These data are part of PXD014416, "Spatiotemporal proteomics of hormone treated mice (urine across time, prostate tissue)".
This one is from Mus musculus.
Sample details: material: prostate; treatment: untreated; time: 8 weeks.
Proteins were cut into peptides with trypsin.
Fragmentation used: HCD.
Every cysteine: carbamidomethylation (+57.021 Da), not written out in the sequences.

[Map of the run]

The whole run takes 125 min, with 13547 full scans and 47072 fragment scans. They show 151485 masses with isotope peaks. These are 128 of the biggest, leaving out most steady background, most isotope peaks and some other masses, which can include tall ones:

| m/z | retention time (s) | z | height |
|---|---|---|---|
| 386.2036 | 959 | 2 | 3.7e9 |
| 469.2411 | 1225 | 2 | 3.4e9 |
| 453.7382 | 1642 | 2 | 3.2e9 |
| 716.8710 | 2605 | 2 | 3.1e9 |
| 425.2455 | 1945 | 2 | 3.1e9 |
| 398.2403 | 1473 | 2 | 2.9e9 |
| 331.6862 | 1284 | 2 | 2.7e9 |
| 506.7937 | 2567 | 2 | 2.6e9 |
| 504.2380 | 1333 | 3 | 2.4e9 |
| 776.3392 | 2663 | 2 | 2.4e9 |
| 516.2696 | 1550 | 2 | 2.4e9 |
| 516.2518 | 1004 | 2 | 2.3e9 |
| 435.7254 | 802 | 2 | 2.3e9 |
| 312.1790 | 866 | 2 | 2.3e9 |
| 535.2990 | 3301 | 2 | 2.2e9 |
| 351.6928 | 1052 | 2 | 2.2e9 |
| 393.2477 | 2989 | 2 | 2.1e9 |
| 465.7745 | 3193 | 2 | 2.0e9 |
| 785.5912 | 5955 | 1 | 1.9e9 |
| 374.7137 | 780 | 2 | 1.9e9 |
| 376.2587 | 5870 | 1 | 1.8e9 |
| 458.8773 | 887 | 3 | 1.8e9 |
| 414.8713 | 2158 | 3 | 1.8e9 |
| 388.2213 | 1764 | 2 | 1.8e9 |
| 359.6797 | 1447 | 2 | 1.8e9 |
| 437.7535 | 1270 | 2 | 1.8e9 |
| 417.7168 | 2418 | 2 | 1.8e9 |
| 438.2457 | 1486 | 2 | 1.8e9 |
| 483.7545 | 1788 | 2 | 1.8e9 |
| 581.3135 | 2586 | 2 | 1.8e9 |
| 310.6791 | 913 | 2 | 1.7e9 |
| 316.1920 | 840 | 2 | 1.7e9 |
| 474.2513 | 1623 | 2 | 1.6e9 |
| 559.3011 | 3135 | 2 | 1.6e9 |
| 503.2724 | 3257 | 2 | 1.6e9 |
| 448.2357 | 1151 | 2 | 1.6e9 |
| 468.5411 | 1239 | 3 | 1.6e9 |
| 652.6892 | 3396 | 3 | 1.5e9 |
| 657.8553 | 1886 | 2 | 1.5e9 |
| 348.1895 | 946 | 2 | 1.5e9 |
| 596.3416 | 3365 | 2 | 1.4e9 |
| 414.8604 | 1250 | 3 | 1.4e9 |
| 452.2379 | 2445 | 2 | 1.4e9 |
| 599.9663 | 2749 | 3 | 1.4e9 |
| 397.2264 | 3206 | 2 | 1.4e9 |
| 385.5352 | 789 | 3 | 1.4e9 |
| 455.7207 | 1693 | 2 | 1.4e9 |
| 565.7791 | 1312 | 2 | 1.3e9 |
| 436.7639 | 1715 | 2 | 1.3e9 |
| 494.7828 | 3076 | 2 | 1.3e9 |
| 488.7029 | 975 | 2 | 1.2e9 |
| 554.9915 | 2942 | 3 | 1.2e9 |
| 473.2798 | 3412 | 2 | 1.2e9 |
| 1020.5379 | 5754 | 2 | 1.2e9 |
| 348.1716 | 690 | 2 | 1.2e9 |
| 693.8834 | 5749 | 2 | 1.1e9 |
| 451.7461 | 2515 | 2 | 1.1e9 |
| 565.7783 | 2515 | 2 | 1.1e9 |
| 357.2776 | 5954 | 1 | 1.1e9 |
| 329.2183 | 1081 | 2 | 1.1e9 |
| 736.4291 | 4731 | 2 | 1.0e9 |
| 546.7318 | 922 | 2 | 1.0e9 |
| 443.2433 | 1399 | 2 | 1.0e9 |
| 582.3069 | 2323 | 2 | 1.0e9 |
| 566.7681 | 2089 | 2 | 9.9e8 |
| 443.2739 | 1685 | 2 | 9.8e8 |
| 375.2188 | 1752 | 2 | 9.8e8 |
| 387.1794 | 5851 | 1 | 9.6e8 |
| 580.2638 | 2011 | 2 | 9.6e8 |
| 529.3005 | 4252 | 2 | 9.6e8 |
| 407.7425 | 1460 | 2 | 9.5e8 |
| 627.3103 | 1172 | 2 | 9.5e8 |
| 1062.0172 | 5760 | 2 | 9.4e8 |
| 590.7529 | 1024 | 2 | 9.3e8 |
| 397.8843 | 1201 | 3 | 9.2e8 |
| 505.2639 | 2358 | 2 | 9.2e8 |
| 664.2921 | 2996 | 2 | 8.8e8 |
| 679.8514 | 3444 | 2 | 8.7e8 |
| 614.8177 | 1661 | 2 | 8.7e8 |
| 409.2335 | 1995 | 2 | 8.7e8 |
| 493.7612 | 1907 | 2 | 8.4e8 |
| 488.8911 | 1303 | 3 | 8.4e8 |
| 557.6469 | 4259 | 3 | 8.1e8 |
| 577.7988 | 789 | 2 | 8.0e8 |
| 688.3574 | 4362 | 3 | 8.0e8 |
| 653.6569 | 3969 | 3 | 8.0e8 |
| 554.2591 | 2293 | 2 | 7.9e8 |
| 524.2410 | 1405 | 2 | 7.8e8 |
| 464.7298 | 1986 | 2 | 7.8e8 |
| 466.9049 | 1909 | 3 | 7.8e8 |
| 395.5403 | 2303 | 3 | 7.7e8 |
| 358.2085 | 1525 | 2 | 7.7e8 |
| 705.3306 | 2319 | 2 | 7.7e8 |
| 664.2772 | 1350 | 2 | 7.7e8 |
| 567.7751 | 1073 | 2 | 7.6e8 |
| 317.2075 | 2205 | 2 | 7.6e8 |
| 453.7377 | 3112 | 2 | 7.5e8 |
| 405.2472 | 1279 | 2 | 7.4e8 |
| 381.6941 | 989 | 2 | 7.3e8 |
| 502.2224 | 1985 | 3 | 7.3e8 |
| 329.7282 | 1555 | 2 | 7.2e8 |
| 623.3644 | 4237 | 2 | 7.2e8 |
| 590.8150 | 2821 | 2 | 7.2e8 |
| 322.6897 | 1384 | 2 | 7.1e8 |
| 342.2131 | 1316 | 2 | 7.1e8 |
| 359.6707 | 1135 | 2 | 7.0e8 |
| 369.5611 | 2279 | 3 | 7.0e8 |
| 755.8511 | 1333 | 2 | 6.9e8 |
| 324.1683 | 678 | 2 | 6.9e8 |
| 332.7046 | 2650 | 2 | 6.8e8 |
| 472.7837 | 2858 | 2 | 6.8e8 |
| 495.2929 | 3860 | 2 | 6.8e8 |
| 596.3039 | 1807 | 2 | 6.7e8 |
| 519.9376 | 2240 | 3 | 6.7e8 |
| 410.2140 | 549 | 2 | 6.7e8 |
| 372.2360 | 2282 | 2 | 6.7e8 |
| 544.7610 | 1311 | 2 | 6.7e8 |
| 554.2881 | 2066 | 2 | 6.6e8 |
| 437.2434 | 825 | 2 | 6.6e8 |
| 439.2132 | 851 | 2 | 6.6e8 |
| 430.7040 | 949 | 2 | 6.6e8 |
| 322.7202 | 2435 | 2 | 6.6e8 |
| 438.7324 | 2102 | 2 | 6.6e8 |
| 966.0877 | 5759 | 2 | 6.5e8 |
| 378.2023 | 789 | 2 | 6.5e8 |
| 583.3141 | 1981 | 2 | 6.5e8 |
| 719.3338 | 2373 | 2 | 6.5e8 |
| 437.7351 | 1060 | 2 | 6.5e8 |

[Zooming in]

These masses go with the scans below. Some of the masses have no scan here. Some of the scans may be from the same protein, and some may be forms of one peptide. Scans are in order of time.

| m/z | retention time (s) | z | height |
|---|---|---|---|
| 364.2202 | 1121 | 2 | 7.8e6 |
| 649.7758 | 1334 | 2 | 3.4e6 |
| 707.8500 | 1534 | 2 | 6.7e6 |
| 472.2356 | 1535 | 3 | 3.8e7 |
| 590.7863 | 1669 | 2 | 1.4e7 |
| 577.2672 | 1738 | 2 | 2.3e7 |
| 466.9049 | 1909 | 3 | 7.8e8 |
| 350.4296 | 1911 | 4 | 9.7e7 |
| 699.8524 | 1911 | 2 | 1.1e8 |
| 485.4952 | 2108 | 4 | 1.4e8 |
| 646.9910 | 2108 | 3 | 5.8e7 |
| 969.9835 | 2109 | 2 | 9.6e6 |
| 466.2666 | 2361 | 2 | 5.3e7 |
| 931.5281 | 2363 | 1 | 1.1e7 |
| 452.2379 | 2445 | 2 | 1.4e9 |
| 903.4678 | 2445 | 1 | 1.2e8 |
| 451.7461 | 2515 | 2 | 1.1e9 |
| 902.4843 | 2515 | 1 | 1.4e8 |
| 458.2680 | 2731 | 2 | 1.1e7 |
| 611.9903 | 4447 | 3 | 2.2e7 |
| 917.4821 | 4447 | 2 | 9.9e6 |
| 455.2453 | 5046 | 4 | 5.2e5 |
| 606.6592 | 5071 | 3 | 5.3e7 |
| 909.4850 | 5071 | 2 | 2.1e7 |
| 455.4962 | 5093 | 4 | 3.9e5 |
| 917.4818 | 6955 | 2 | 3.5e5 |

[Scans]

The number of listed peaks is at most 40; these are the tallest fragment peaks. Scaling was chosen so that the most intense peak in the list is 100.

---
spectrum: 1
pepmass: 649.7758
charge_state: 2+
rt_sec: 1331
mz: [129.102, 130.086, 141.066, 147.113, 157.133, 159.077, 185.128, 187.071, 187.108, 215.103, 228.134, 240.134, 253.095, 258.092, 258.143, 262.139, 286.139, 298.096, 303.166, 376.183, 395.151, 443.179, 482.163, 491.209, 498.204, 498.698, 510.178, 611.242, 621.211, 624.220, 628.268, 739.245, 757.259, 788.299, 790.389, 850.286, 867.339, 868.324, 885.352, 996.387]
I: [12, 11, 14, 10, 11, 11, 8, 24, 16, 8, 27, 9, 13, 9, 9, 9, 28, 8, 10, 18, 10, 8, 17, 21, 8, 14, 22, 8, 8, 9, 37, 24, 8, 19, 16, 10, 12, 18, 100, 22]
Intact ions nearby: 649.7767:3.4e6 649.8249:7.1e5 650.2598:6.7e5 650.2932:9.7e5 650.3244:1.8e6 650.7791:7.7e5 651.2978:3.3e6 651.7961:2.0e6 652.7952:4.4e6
Sequences that fit: {"ADVQPCHDNDK": "99%"}
Interpreted peaks: 885.352 [y7] | 628.268 [y5] | 286.139 [b3] | 228.134 [int VQ] | 739.245 [int PCHDND] | 187.071 [b2] | 996.387 [y8-NH3] | 510.178 [int PCHD] | 491.209 [y4] | 788.299 [y6] | 868.324 [y7-NH3] | 376.183 [y3] | 482.163 [int HDND] | 187.108 [int DV-CO] | 498.698 [y8-NH3++] | 253.095 [int HD] | 129.102 [y1-H2O] | 867.339 [y7-H2O] | 159.077 [a2] | 130.086 [y1-NH3] | 395.151 [int PCH] | 147.113 [y1] | 258.092 [int PC] | 624.220 [int PCHDN] | 258.143 [a3] | 262.139 [y2] | 443.179 [y7++] | 611.242 [y5-NH3] | 298.096 [int CH] | 215.103 [int DV] | 498.204 [y8-H2O++]

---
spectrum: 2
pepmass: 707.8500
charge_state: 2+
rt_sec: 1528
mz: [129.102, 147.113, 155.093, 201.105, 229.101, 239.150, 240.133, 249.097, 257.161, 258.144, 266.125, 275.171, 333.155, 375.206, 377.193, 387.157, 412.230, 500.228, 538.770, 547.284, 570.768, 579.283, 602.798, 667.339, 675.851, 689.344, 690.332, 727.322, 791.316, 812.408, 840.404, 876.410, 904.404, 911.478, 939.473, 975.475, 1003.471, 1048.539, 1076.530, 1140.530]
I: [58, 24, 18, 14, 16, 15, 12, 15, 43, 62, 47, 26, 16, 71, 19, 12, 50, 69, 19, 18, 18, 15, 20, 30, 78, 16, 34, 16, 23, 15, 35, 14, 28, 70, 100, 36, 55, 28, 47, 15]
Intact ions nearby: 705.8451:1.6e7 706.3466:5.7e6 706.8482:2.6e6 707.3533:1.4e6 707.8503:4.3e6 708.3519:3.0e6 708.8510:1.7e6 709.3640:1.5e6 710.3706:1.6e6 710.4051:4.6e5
Sequences that fit: {"RMPDGSM[Oxidation]LVHQK": "98%"}
Interpreted peaks: 939.473 [b9-CH4SO] | 675.851 [precursor-CH4SO++] | 500.228 [b4] | 258.144 [y2-NH3] | 129.102 [y1-H2O] | 1003.471 [b9] | 412.230 [y3] | 1076.530 [b10-CH4SO] | 257.161 [y2-H2O] | 975.475 [a9] | 840.404 [b8-CH4SO] | 904.404 [b8] | 275.171 [y2] | 147.113 [y1] | 791.316 [b7] | 570.768 [b10++] | 727.322 [b7-CH4SO] | 1140.530 [b10] | 876.410 [a8] | 387.157 [b7-H2O++]

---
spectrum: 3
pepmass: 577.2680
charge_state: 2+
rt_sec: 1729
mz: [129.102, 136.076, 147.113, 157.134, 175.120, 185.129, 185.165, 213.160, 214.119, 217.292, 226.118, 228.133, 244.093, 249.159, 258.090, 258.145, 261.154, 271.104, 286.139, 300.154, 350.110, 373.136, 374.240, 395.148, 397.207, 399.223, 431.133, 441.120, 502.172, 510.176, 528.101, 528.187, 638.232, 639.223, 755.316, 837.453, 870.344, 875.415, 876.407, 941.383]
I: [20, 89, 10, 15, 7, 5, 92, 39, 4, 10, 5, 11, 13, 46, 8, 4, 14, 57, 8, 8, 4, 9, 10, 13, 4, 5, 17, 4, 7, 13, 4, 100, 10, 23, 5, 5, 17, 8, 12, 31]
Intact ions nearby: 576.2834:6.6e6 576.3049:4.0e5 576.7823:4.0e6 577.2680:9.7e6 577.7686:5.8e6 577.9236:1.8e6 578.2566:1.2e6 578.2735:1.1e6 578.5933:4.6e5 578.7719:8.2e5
Sequences that fit: {"VLADVQPCHD": "99%"}
Interpreted peaks: 528.187 [y4] | 185.165 [a2] | 271.104 [y2] | 213.160 [b2] | 941.383 [y8] | 639.223 [y5-NH3] | 870.344 [y7] | 431.133 [y3] | 157.134 [int LA-CO] | 395.148 [int PCH] | 510.176 [y4-H2O] | 228.133 [int VQ] | 638.232 [y5-H2O] | 258.090 [int PC] | 300.154 [int LAD] | 286.139 [int ADV] | 755.316 [y6] | 399.223 [b4] | 185.129 [int LA] | 226.118 [int QP]

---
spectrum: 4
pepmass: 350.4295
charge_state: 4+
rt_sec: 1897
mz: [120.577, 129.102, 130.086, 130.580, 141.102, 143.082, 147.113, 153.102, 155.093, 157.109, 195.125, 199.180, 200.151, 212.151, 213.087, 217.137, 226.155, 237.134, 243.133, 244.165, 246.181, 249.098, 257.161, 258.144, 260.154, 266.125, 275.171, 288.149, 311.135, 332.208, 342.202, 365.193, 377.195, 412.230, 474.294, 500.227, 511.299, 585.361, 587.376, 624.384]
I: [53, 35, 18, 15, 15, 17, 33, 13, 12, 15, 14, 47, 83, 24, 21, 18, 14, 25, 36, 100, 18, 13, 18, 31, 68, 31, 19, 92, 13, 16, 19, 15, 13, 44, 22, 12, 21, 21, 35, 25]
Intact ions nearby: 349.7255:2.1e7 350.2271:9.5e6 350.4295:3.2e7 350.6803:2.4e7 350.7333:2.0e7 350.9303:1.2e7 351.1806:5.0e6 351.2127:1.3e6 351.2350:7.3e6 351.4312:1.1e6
Relative to scan 2, this peptide measures about 16.00 Da lighter. The peaks in common include scan 2's b4, y1, y2 and y3.
Sequences that fit: {"RMPDGSMLVHQK": "99%"}
Interpreted peaks: 288.149 [b2] | 260.154 [a2] | 412.230 [y3] | 129.102 [y1-H2O] | 147.113 [y1] | 258.144 [y2-NH3] | 624.384 [y5] | 511.299 [y4] | 275.171 [y2] | 257.161 [y2-H2O] | 130.086 [y1-NH3] | 365.193 [int VHQ] | 500.227 [b4]

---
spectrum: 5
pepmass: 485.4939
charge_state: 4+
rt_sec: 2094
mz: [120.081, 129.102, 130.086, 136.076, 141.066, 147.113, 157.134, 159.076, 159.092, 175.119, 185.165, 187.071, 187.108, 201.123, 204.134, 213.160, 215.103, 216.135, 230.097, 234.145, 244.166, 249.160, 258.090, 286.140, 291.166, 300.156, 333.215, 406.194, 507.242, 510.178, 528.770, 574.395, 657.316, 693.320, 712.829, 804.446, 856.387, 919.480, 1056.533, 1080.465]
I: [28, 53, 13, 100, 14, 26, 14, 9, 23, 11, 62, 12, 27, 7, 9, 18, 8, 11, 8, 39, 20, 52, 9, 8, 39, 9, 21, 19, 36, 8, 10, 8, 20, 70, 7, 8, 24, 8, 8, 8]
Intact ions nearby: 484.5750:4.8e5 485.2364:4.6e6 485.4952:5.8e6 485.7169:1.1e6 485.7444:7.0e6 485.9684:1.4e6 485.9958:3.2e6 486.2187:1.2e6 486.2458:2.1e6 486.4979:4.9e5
Sequences that fit: {"VLADVQPCHDN[Deamidated]DKIVSK": "95%"}
Interpreted peaks: 185.165 [a2] | 129.102 [y1-H2O] | 234.145 [y2] | 147.113 [y1] | 333.215 [y3] | 657.316 [y11++] | 406.194 [y10+++] | 213.160 [b2] | 130.086 [y1-NH3] | 216.135 [y2-H2O] | 528.770 [y9++] | 300.156 [int LAD] | 1056.533 [y9] | 919.480 [y8] | 804.446 [y7] | 510.178 [int PCHD] | 574.395 [y5] | 286.140 [int ADV] | 712.829 [y12-NH3++]

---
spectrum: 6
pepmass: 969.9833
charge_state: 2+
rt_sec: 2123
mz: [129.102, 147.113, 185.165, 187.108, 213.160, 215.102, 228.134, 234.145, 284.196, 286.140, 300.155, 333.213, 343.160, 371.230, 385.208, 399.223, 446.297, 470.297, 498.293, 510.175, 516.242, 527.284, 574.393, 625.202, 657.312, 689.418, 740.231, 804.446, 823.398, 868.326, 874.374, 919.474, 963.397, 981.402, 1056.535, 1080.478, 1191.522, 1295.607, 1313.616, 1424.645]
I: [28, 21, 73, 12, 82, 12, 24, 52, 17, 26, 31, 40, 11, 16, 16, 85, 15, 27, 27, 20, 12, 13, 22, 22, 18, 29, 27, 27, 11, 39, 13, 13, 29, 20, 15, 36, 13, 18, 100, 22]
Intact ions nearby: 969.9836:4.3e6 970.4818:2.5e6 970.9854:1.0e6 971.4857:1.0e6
Same neutral mass as scan 5, at another charge and at about the same time. Recurring here: scan 5's y1, y2, y3, y5, y7, y8, y9 and y11++.
Sequences that fit: {"VLADVQPCHDN[Deamidated]DKIVSK": "99%"}
Interpreted peaks: 1313.616 [y11] | 399.223 [b4] | 213.160 [b2] | 185.165 [a2] | 234.145 [y2] | 333.213 [y3] | 300.155 [int LAD] | 689.418 [y6] | 129.102 [y1-H2O] | 804.446 [y7] | 740.231 [int PCHDN[Deamidated]D] | 470.297 [a5] | 498.293 [b5] | 286.140 [int ADV] | 228.134 [int VQ] | 625.202 [int PCHDN[Deamidated]] | 1424.645 [y12-NH3] | 574.393 [y5] | 147.113 [y1] | 510.175 [int PCHD] | 657.312 [y11++] | 1295.607 [y11-H2O] | 284.196 [b3] | 371.230 [a4] | 1056.535 [y9] | 446.297 [y4] | 919.474 [y8] | 187.108 [int VS] | 215.102 [int DV] | 343.160 [int DVQ]

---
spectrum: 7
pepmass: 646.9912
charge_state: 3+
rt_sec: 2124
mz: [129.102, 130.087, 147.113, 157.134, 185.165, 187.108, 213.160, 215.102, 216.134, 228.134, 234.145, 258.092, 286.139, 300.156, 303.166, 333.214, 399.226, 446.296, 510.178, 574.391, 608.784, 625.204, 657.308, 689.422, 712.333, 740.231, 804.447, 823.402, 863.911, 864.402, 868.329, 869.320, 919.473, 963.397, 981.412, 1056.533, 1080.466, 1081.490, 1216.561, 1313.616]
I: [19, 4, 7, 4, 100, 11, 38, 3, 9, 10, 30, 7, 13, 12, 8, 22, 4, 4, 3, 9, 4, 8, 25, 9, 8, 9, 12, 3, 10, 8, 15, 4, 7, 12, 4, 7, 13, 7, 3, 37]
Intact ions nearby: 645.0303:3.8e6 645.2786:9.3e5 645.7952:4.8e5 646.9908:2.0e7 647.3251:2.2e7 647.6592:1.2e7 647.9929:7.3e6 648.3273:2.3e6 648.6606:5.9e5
The same neutral mass as scan 6, in a different charge state and at about the same time. The peaks in common include scan 6's y4, y5, y6, y7, y8, y9, y11 and y11++.
Sequences that fit: {"VLADVQPCHDN[Deamidated]DKIVSK": "99%"}
Interpreted peaks: 185.165 [a2] | 213.160 [b2] | 1313.616 [y11] | 234.145 [y2] | 657.308 [y11++] | 333.214 [y3] | 129.102 [y1-H2O] | 286.139 [int ADV] | 804.447 [y7] | 300.156 [int LAD] | 187.108 [int VS] | 228.134 [int VQ] | 863.911 [y15++] | 574.391 [y5] | 740.231 [int PCHDN[Deamidated]D] | 216.134 [y2-H2O] | 689.422 [y6] | 625.204 [int PCHDN[Deamidated]] | 712.333 [y12-H2O++] | 147.113 [y1] | 919.473 [y8] | 1056.533 [y9] | 258.092 [int PC] | 446.296 [y4] | 608.784 [y10++] | 399.226 [b4] | 130.087 [y1-NH3] | 215.102 [int DV] | 510.178 [int PCHD] | 1216.561 [y10]

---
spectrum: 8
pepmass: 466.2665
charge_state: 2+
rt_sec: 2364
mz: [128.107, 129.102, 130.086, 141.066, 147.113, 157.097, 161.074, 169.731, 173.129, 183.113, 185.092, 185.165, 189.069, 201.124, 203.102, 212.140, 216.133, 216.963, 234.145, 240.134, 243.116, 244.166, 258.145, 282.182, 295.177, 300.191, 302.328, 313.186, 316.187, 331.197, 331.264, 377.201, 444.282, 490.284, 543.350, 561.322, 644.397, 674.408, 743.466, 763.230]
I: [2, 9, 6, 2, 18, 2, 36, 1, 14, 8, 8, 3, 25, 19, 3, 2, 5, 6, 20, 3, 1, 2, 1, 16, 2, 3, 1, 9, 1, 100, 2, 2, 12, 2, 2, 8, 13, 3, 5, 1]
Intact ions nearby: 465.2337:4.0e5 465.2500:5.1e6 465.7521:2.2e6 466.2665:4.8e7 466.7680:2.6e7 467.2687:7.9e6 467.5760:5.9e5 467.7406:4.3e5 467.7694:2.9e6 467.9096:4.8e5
Sequences that fit: {"GMVTVIPSK": "99%"}
Interpreted peaks: 331.197 [y3] | 161.074 [a2] | 189.069 [b2] | 234.145 [y2] | 201.124 [int VT] | 147.113 [y1] | 282.182 [int VTV-H2O] | 173.129 [int VT-CO] | 644.397 [y6] | 444.282 [y4] | 313.186 [y3-H2O] | 129.102 [y1-H2O] | 183.113 [int VT-H2O] | 185.092 [int PS] | 130.086 [y1-NH3] | 216.133 [y2-H2O] | 743.466 [y7] | 300.191 [int VTV] | 543.350 [y5] | 157.097 [int PS-CO]

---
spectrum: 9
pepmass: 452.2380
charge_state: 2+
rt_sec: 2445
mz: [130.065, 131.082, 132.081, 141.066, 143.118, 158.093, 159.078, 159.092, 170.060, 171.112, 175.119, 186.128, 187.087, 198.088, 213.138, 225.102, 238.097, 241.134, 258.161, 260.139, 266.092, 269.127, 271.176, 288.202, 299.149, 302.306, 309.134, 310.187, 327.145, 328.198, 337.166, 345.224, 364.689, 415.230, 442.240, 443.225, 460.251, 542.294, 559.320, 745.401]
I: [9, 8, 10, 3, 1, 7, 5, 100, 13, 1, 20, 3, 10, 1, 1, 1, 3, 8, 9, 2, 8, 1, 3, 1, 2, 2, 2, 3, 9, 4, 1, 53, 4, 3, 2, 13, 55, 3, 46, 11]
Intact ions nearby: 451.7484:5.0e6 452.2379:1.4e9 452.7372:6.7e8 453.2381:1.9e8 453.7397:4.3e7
Sequences that fit: {"GTWVN[Deamidated]GLR": "99%"}
Interpreted peaks: 159.092 [Imm-W] | 460.251 [y4] | 345.224 [y3] | 559.320 [y5] | 175.119 [y1] | 745.401 [y6] | 327.145 [b3-H2O] | 131.082 [a2] | 158.093 [y1-NH3] | 159.078 [b2] | 328.198 [y3-NH3] | 364.689 [y6-NH3++] | 271.176 [y2-NH3] | 141.066 [b2-H2O] | 542.294 [y5-NH3] | 442.240 [y4-H2O] | 171.112 [int GL] | 143.118 [int GL-CO] | 288.202 [y2]

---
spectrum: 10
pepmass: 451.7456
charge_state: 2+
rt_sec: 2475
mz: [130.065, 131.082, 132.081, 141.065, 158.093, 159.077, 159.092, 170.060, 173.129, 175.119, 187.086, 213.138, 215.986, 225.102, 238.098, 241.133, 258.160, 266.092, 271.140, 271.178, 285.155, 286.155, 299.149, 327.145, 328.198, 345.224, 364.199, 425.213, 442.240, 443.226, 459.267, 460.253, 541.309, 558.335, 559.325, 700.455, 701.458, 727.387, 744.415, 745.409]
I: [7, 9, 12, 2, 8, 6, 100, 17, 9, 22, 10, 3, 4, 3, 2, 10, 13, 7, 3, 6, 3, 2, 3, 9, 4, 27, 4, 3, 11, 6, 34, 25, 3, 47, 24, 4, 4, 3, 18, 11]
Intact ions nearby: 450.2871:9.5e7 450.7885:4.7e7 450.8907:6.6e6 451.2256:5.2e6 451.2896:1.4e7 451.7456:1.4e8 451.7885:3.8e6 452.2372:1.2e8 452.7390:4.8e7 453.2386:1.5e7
Against scan 9, the neutral mass is about 0.98 Da lighter. Recurring here: scan 9's b2, y1 and y3. Shifted by that mass: scan 9's y4 to 459.267, y5 to 558.335, y6 to 744.415.
Sequences that fit: {"GTWVNGLR": "99%"}
Interpreted peaks: 159.092 [Imm-W] | 558.335 [y5] | 459.267 [y4] | 345.224 [y3] | 175.119 [y1] | 744.415 [y6] | 258.160 [int WV-CO] | 442.240 [y4-NH3] | 327.145 [b3-H2O] | 131.082 [a2] | 158.093 [y1-NH3] | 159.077 [b2] | 271.178 [y2-NH3] | 364.199 [y6-NH3++] | 328.198 [y3-NH3] | 271.140 [int VNG] | 541.309 [y5-NH3] | 285.155 [int NGL] | 727.387 [y6-NH3] | 141.065 [b2-H2O] | 286.155 [int WV]

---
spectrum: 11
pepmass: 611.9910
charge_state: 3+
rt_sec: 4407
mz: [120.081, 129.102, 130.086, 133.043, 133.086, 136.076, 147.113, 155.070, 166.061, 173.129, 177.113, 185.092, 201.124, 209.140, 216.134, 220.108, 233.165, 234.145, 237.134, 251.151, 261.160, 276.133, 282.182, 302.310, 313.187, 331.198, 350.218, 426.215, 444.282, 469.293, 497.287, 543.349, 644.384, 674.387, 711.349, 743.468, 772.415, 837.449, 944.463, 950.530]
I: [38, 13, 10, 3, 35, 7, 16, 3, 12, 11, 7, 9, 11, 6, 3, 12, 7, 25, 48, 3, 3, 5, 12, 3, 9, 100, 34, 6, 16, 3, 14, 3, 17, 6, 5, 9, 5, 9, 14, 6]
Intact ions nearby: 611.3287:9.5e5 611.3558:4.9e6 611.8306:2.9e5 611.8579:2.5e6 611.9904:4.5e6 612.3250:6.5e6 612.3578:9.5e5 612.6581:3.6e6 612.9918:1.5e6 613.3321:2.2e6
Against scan 8, this peptide measures about 902.43 Da heavier. The peaks in common include scan 8's y1, y2, y3, y4, y5 and y7.
Sequences that fit: {"VHIFFQDGM[Oxidation]VTVIPSK": "99%"}
Interpreted peaks: 331.198 [y3] | 237.134 [b2] | 120.081 [Imm-F] | 350.218 [b3] | 234.145 [y2] | 147.113 [y1] | 444.282 [y4] | 944.463 [b8] | 497.287 [b4] | 129.102 [y1-H2O] | 173.129 [int VT-CO] | 201.124 [int VT] | 130.086 [y1-NH3] | 313.187 [y3-H2O] | 743.468 [y7] | 185.092 [int PS] | 233.165 [int IF-CO] | 209.140 [a2] | 276.133 [int FQ] | 772.415 [b6] | 469.293 [a4] | 216.134 [y2-H2O] | 261.160 [int IF] | 543.349 [y5] | 251.151 [int HI]

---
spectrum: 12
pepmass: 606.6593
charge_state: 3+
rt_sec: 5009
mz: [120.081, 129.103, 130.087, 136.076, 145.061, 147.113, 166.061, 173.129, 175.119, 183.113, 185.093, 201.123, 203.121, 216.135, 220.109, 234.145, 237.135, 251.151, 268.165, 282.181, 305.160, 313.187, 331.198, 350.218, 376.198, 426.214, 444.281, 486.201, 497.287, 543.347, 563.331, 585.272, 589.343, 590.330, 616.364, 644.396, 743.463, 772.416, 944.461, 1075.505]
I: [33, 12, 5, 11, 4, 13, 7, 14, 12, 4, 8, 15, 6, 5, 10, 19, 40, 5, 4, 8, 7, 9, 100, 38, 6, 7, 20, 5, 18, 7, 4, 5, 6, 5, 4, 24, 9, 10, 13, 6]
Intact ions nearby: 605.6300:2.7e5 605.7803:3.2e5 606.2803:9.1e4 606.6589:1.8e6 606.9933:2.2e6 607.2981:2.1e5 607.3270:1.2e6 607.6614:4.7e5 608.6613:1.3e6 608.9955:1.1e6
Relative to scan 11, the neutral mass is about 16.00 Da lighter. The peaks in common include that scan's b6, b8, y1, y2, y3, y4, y5 and y7.
Sequences that fit: {"VHIFFQDGMVTVIPSK": "99%"}
Interpreted peaks: 331.198 [y3] | 237.135 [b2] | 350.218 [b3] | 120.081 [Imm-F] | 644.396 [y6] | 444.281 [y4] | 234.145 [y2] | 497.287 [b4] | 201.123 [int VT] | 173.129 [int VT-CO] | 944.461 [b8] | 147.113 [y1] | 129.103 [y1-H2O] | 772.416 [b6] | 743.463 [y7] | 313.187 [y3-H2O] | 185.093 [int PS] | 543.347 [y5] | 1075.505 [b9] | 130.087 [y1-NH3] | 216.135 [y2-H2O] | 251.151 [int HI] | 183.113 [int VT-H2O]

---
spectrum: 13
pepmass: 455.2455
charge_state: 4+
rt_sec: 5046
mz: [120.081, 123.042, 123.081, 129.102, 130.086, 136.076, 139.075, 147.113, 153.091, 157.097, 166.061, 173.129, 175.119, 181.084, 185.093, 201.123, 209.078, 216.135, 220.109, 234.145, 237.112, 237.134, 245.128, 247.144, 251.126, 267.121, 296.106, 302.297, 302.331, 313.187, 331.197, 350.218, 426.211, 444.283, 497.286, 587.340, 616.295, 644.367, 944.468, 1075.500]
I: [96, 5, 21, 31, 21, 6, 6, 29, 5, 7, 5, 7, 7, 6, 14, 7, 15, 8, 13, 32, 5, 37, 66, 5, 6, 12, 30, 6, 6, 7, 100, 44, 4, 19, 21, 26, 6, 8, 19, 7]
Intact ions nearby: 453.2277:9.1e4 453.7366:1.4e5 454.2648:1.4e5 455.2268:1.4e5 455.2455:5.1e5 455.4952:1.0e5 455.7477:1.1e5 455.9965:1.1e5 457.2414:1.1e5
The same neutral mass as scan 12, at another charge. The peaks in common include scan 12's b3, b4, b8, b9, y1, y2, y3 and y4.
Sequences that fit: {"VHIFFQDGMVTVIPSK": "99%"}
Interpreted peaks: 331.197 [y3] | 120.081 [Imm-F] | 350.218 [b3] | 237.134 [b2] | 234.145 [y2] | 129.102 [y1-H2O] | 147.113 [y1] | 497.286 [b4] | 130.086 [y1-NH3] | 444.283 [y4] | 944.468 [b8] | 185.093 [int PS] | 216.135 [y2-H2O] | 157.097 [y3-H2O++] | 201.123 [int VT] | 1075.500 [b9] | 313.187 [y3-H2O] | 173.129 [int VT-CO]

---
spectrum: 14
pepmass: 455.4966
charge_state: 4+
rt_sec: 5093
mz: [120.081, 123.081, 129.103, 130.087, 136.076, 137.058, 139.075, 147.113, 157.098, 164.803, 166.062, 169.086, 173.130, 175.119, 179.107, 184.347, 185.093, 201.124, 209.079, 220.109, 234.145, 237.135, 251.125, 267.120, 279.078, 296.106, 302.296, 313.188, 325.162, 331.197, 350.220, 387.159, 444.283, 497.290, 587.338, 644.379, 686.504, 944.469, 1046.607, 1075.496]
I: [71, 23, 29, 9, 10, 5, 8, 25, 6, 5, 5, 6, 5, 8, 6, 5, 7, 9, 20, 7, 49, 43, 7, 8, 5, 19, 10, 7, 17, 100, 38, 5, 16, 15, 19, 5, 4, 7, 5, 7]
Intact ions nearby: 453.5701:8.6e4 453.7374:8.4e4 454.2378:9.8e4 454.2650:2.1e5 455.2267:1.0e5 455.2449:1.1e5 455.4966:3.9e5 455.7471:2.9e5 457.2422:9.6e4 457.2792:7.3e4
Sequences that fit: {"VHIFFQDGMVTVIPSK as its M+1 isotope": "99%"}
Interpreted peaks: 331.197 [y3] | 120.081 [Imm-F] | 234.145 [y2] | 237.135 [b2] | 350.220 [b3] | 129.103 [y1-H2O] | 147.113 [y1] | 444.283 [y4] | 497.290 [b4] | 130.087 [y1-NH3] | 201.124 [int VT] | 185.093 [int PS] | 313.188 [y3-H2O] | 944.469 [b8] | 1075.496 [b9] | 157.098 [y3-H2O++] | 173.130 [int VT-CO]

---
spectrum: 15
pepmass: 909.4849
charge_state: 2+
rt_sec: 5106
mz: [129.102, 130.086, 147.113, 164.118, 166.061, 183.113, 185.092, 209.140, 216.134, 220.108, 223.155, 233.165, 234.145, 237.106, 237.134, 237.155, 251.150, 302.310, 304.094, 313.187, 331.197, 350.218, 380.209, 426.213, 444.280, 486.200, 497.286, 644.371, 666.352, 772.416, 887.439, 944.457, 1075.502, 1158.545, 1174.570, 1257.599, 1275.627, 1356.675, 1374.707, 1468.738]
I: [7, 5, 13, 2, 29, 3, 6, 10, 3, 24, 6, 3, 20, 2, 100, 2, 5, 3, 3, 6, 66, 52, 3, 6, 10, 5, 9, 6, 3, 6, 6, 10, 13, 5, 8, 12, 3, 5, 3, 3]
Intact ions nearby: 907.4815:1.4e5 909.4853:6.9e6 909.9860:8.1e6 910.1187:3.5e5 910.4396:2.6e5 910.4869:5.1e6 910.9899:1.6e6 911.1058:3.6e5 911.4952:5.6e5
The same neutral mass as scan 12, in a different charge state, but 2 min later. Shared peaks include that scan's b4, b6, b8, b9, y1, y2, y3 and y4.
Sequences that fit: {"VHIFFQDGMVTVIPSK": "99%"}
Interpreted peaks: 237.134 [b2] | 331.197 [y3] | 350.218 [b3] | 234.145 [y2] | 1075.502 [b9] | 147.113 [y1] | 1257.599 [b11-H2O] | 444.280 [y4] | 209.140 [a2] | 944.457 [b8] | 497.286 [b4] | 1174.570 [b10] | 129.102 [y1-H2O] | 185.092 [int PS] | 223.155 [int HI-CO] | 313.187 [y3-H2O] | 772.416 [b6] | 887.439 [b7] | 1356.675 [b12-H2O] | 130.086 [y1-NH3] | 251.150 [int HI] | 216.134 [y2-H2O] | 304.094 [int DGM] | 1468.738 [y13] | 1275.627 [b11]

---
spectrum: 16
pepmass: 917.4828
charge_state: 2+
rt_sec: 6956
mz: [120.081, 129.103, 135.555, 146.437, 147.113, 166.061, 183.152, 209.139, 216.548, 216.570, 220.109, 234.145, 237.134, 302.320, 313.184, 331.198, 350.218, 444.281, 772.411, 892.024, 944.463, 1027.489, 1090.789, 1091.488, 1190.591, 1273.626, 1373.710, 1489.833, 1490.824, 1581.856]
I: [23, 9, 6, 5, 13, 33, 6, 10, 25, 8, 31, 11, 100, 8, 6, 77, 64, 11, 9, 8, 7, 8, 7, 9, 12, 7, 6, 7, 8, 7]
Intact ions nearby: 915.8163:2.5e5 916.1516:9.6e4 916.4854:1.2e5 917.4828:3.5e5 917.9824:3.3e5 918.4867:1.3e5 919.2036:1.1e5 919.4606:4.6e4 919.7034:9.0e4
The same neutral mass as scan 11, in a different charge state, but 42 min later. Shared peaks include that scan's b2, b3, b6, b8, y1, y2, y3 and y4.
Sequences that fit: {"VHIFFQDGM[Oxidation]VTVIPSK": "99%"}
Interpreted peaks: 237.134 [b2] | 331.198 [y3] | 350.218 [b3] | 120.081 [Imm-F] | 147.113 [y1] | 234.145 [y2] | 444.281 [y4] | 209.139 [a2] | 1091.488 [b9] | 129.103 [y1-H2O] | 772.411 [b6] | 944.463 [b8] | 313.184 [y3-H2O]

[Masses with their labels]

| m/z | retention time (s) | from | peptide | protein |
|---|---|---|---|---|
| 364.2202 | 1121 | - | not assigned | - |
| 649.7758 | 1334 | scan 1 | ADVQPCHDNDK | Fcgbpl1 |
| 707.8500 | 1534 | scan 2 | RMPDGSM[Oxidation]LVHQK | Fcgbpl1 |
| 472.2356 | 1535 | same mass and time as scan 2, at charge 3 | RMPDGSM[Oxidation]LVHQK | Fcgbpl1 |
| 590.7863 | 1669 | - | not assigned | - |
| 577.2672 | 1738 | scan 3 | VLADVQPCHD | Fcgbpl1 |
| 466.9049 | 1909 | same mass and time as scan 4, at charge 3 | RMPDGSMLVHQK | Fcgbpl1 |
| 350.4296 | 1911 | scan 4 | RMPDGSMLVHQK | Fcgbpl1 |
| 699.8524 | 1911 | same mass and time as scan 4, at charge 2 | RMPDGSMLVHQK | Fcgbpl1 |
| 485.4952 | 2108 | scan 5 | VLADVQPCHDN[Deamidated]DKIVSK | Fcgbpl1 |
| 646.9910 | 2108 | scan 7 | VLADVQPCHDN[Deamidated]DKIVSK | Fcgbpl1 |
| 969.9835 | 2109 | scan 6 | VLADVQPCHDN[Deamidated]DKIVSK | Fcgbpl1 |
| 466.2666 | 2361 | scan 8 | GMVTVIPSK | Fcgbpl1 |
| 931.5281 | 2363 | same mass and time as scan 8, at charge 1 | GMVTVIPSK | Fcgbpl1 |
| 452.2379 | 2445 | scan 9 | GTWVN[Deamidated]GLR | Fcgbpl1 |
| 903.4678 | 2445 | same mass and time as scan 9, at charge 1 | GTWVN[Deamidated]GLR | Fcgbpl1 |
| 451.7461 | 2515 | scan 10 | GTWVNGLR | Fcgbpl1 |
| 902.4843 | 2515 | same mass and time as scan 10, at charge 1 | GTWVNGLR | Fcgbpl1 |
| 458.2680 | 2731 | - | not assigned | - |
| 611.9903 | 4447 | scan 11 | VHIFFQDGM[Oxidation]VTVIPSK | Fcgbpl1 |
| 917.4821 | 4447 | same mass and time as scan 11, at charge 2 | VHIFFQDGM[Oxidation]VTVIPSK | Fcgbpl1 |
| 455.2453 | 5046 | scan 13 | VHIFFQDGMVTVIPSK | Fcgbpl1 |
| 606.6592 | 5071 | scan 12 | VHIFFQDGMVTVIPSK | Fcgbpl1 |
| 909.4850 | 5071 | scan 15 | VHIFFQDGMVTVIPSK | Fcgbpl1 |
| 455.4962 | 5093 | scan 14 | VHIFFQDGMVTVIPSK as its M+1 isotope | Fcgbpl1 |
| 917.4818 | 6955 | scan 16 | VHIFFQDGM[Oxidation]VTVIPSK | Fcgbpl1 |

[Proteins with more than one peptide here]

- Scans 1, 2, 3, 4, 5, 6, 7, 8, 9, 10, 11, 12, 13, 14, 15 and 16: 7 peptides of Mucin-2 (Fcgbpl1, E9PVG8). These scans cover residues 2453-2493 and 2508-2519 of its 2581 residues.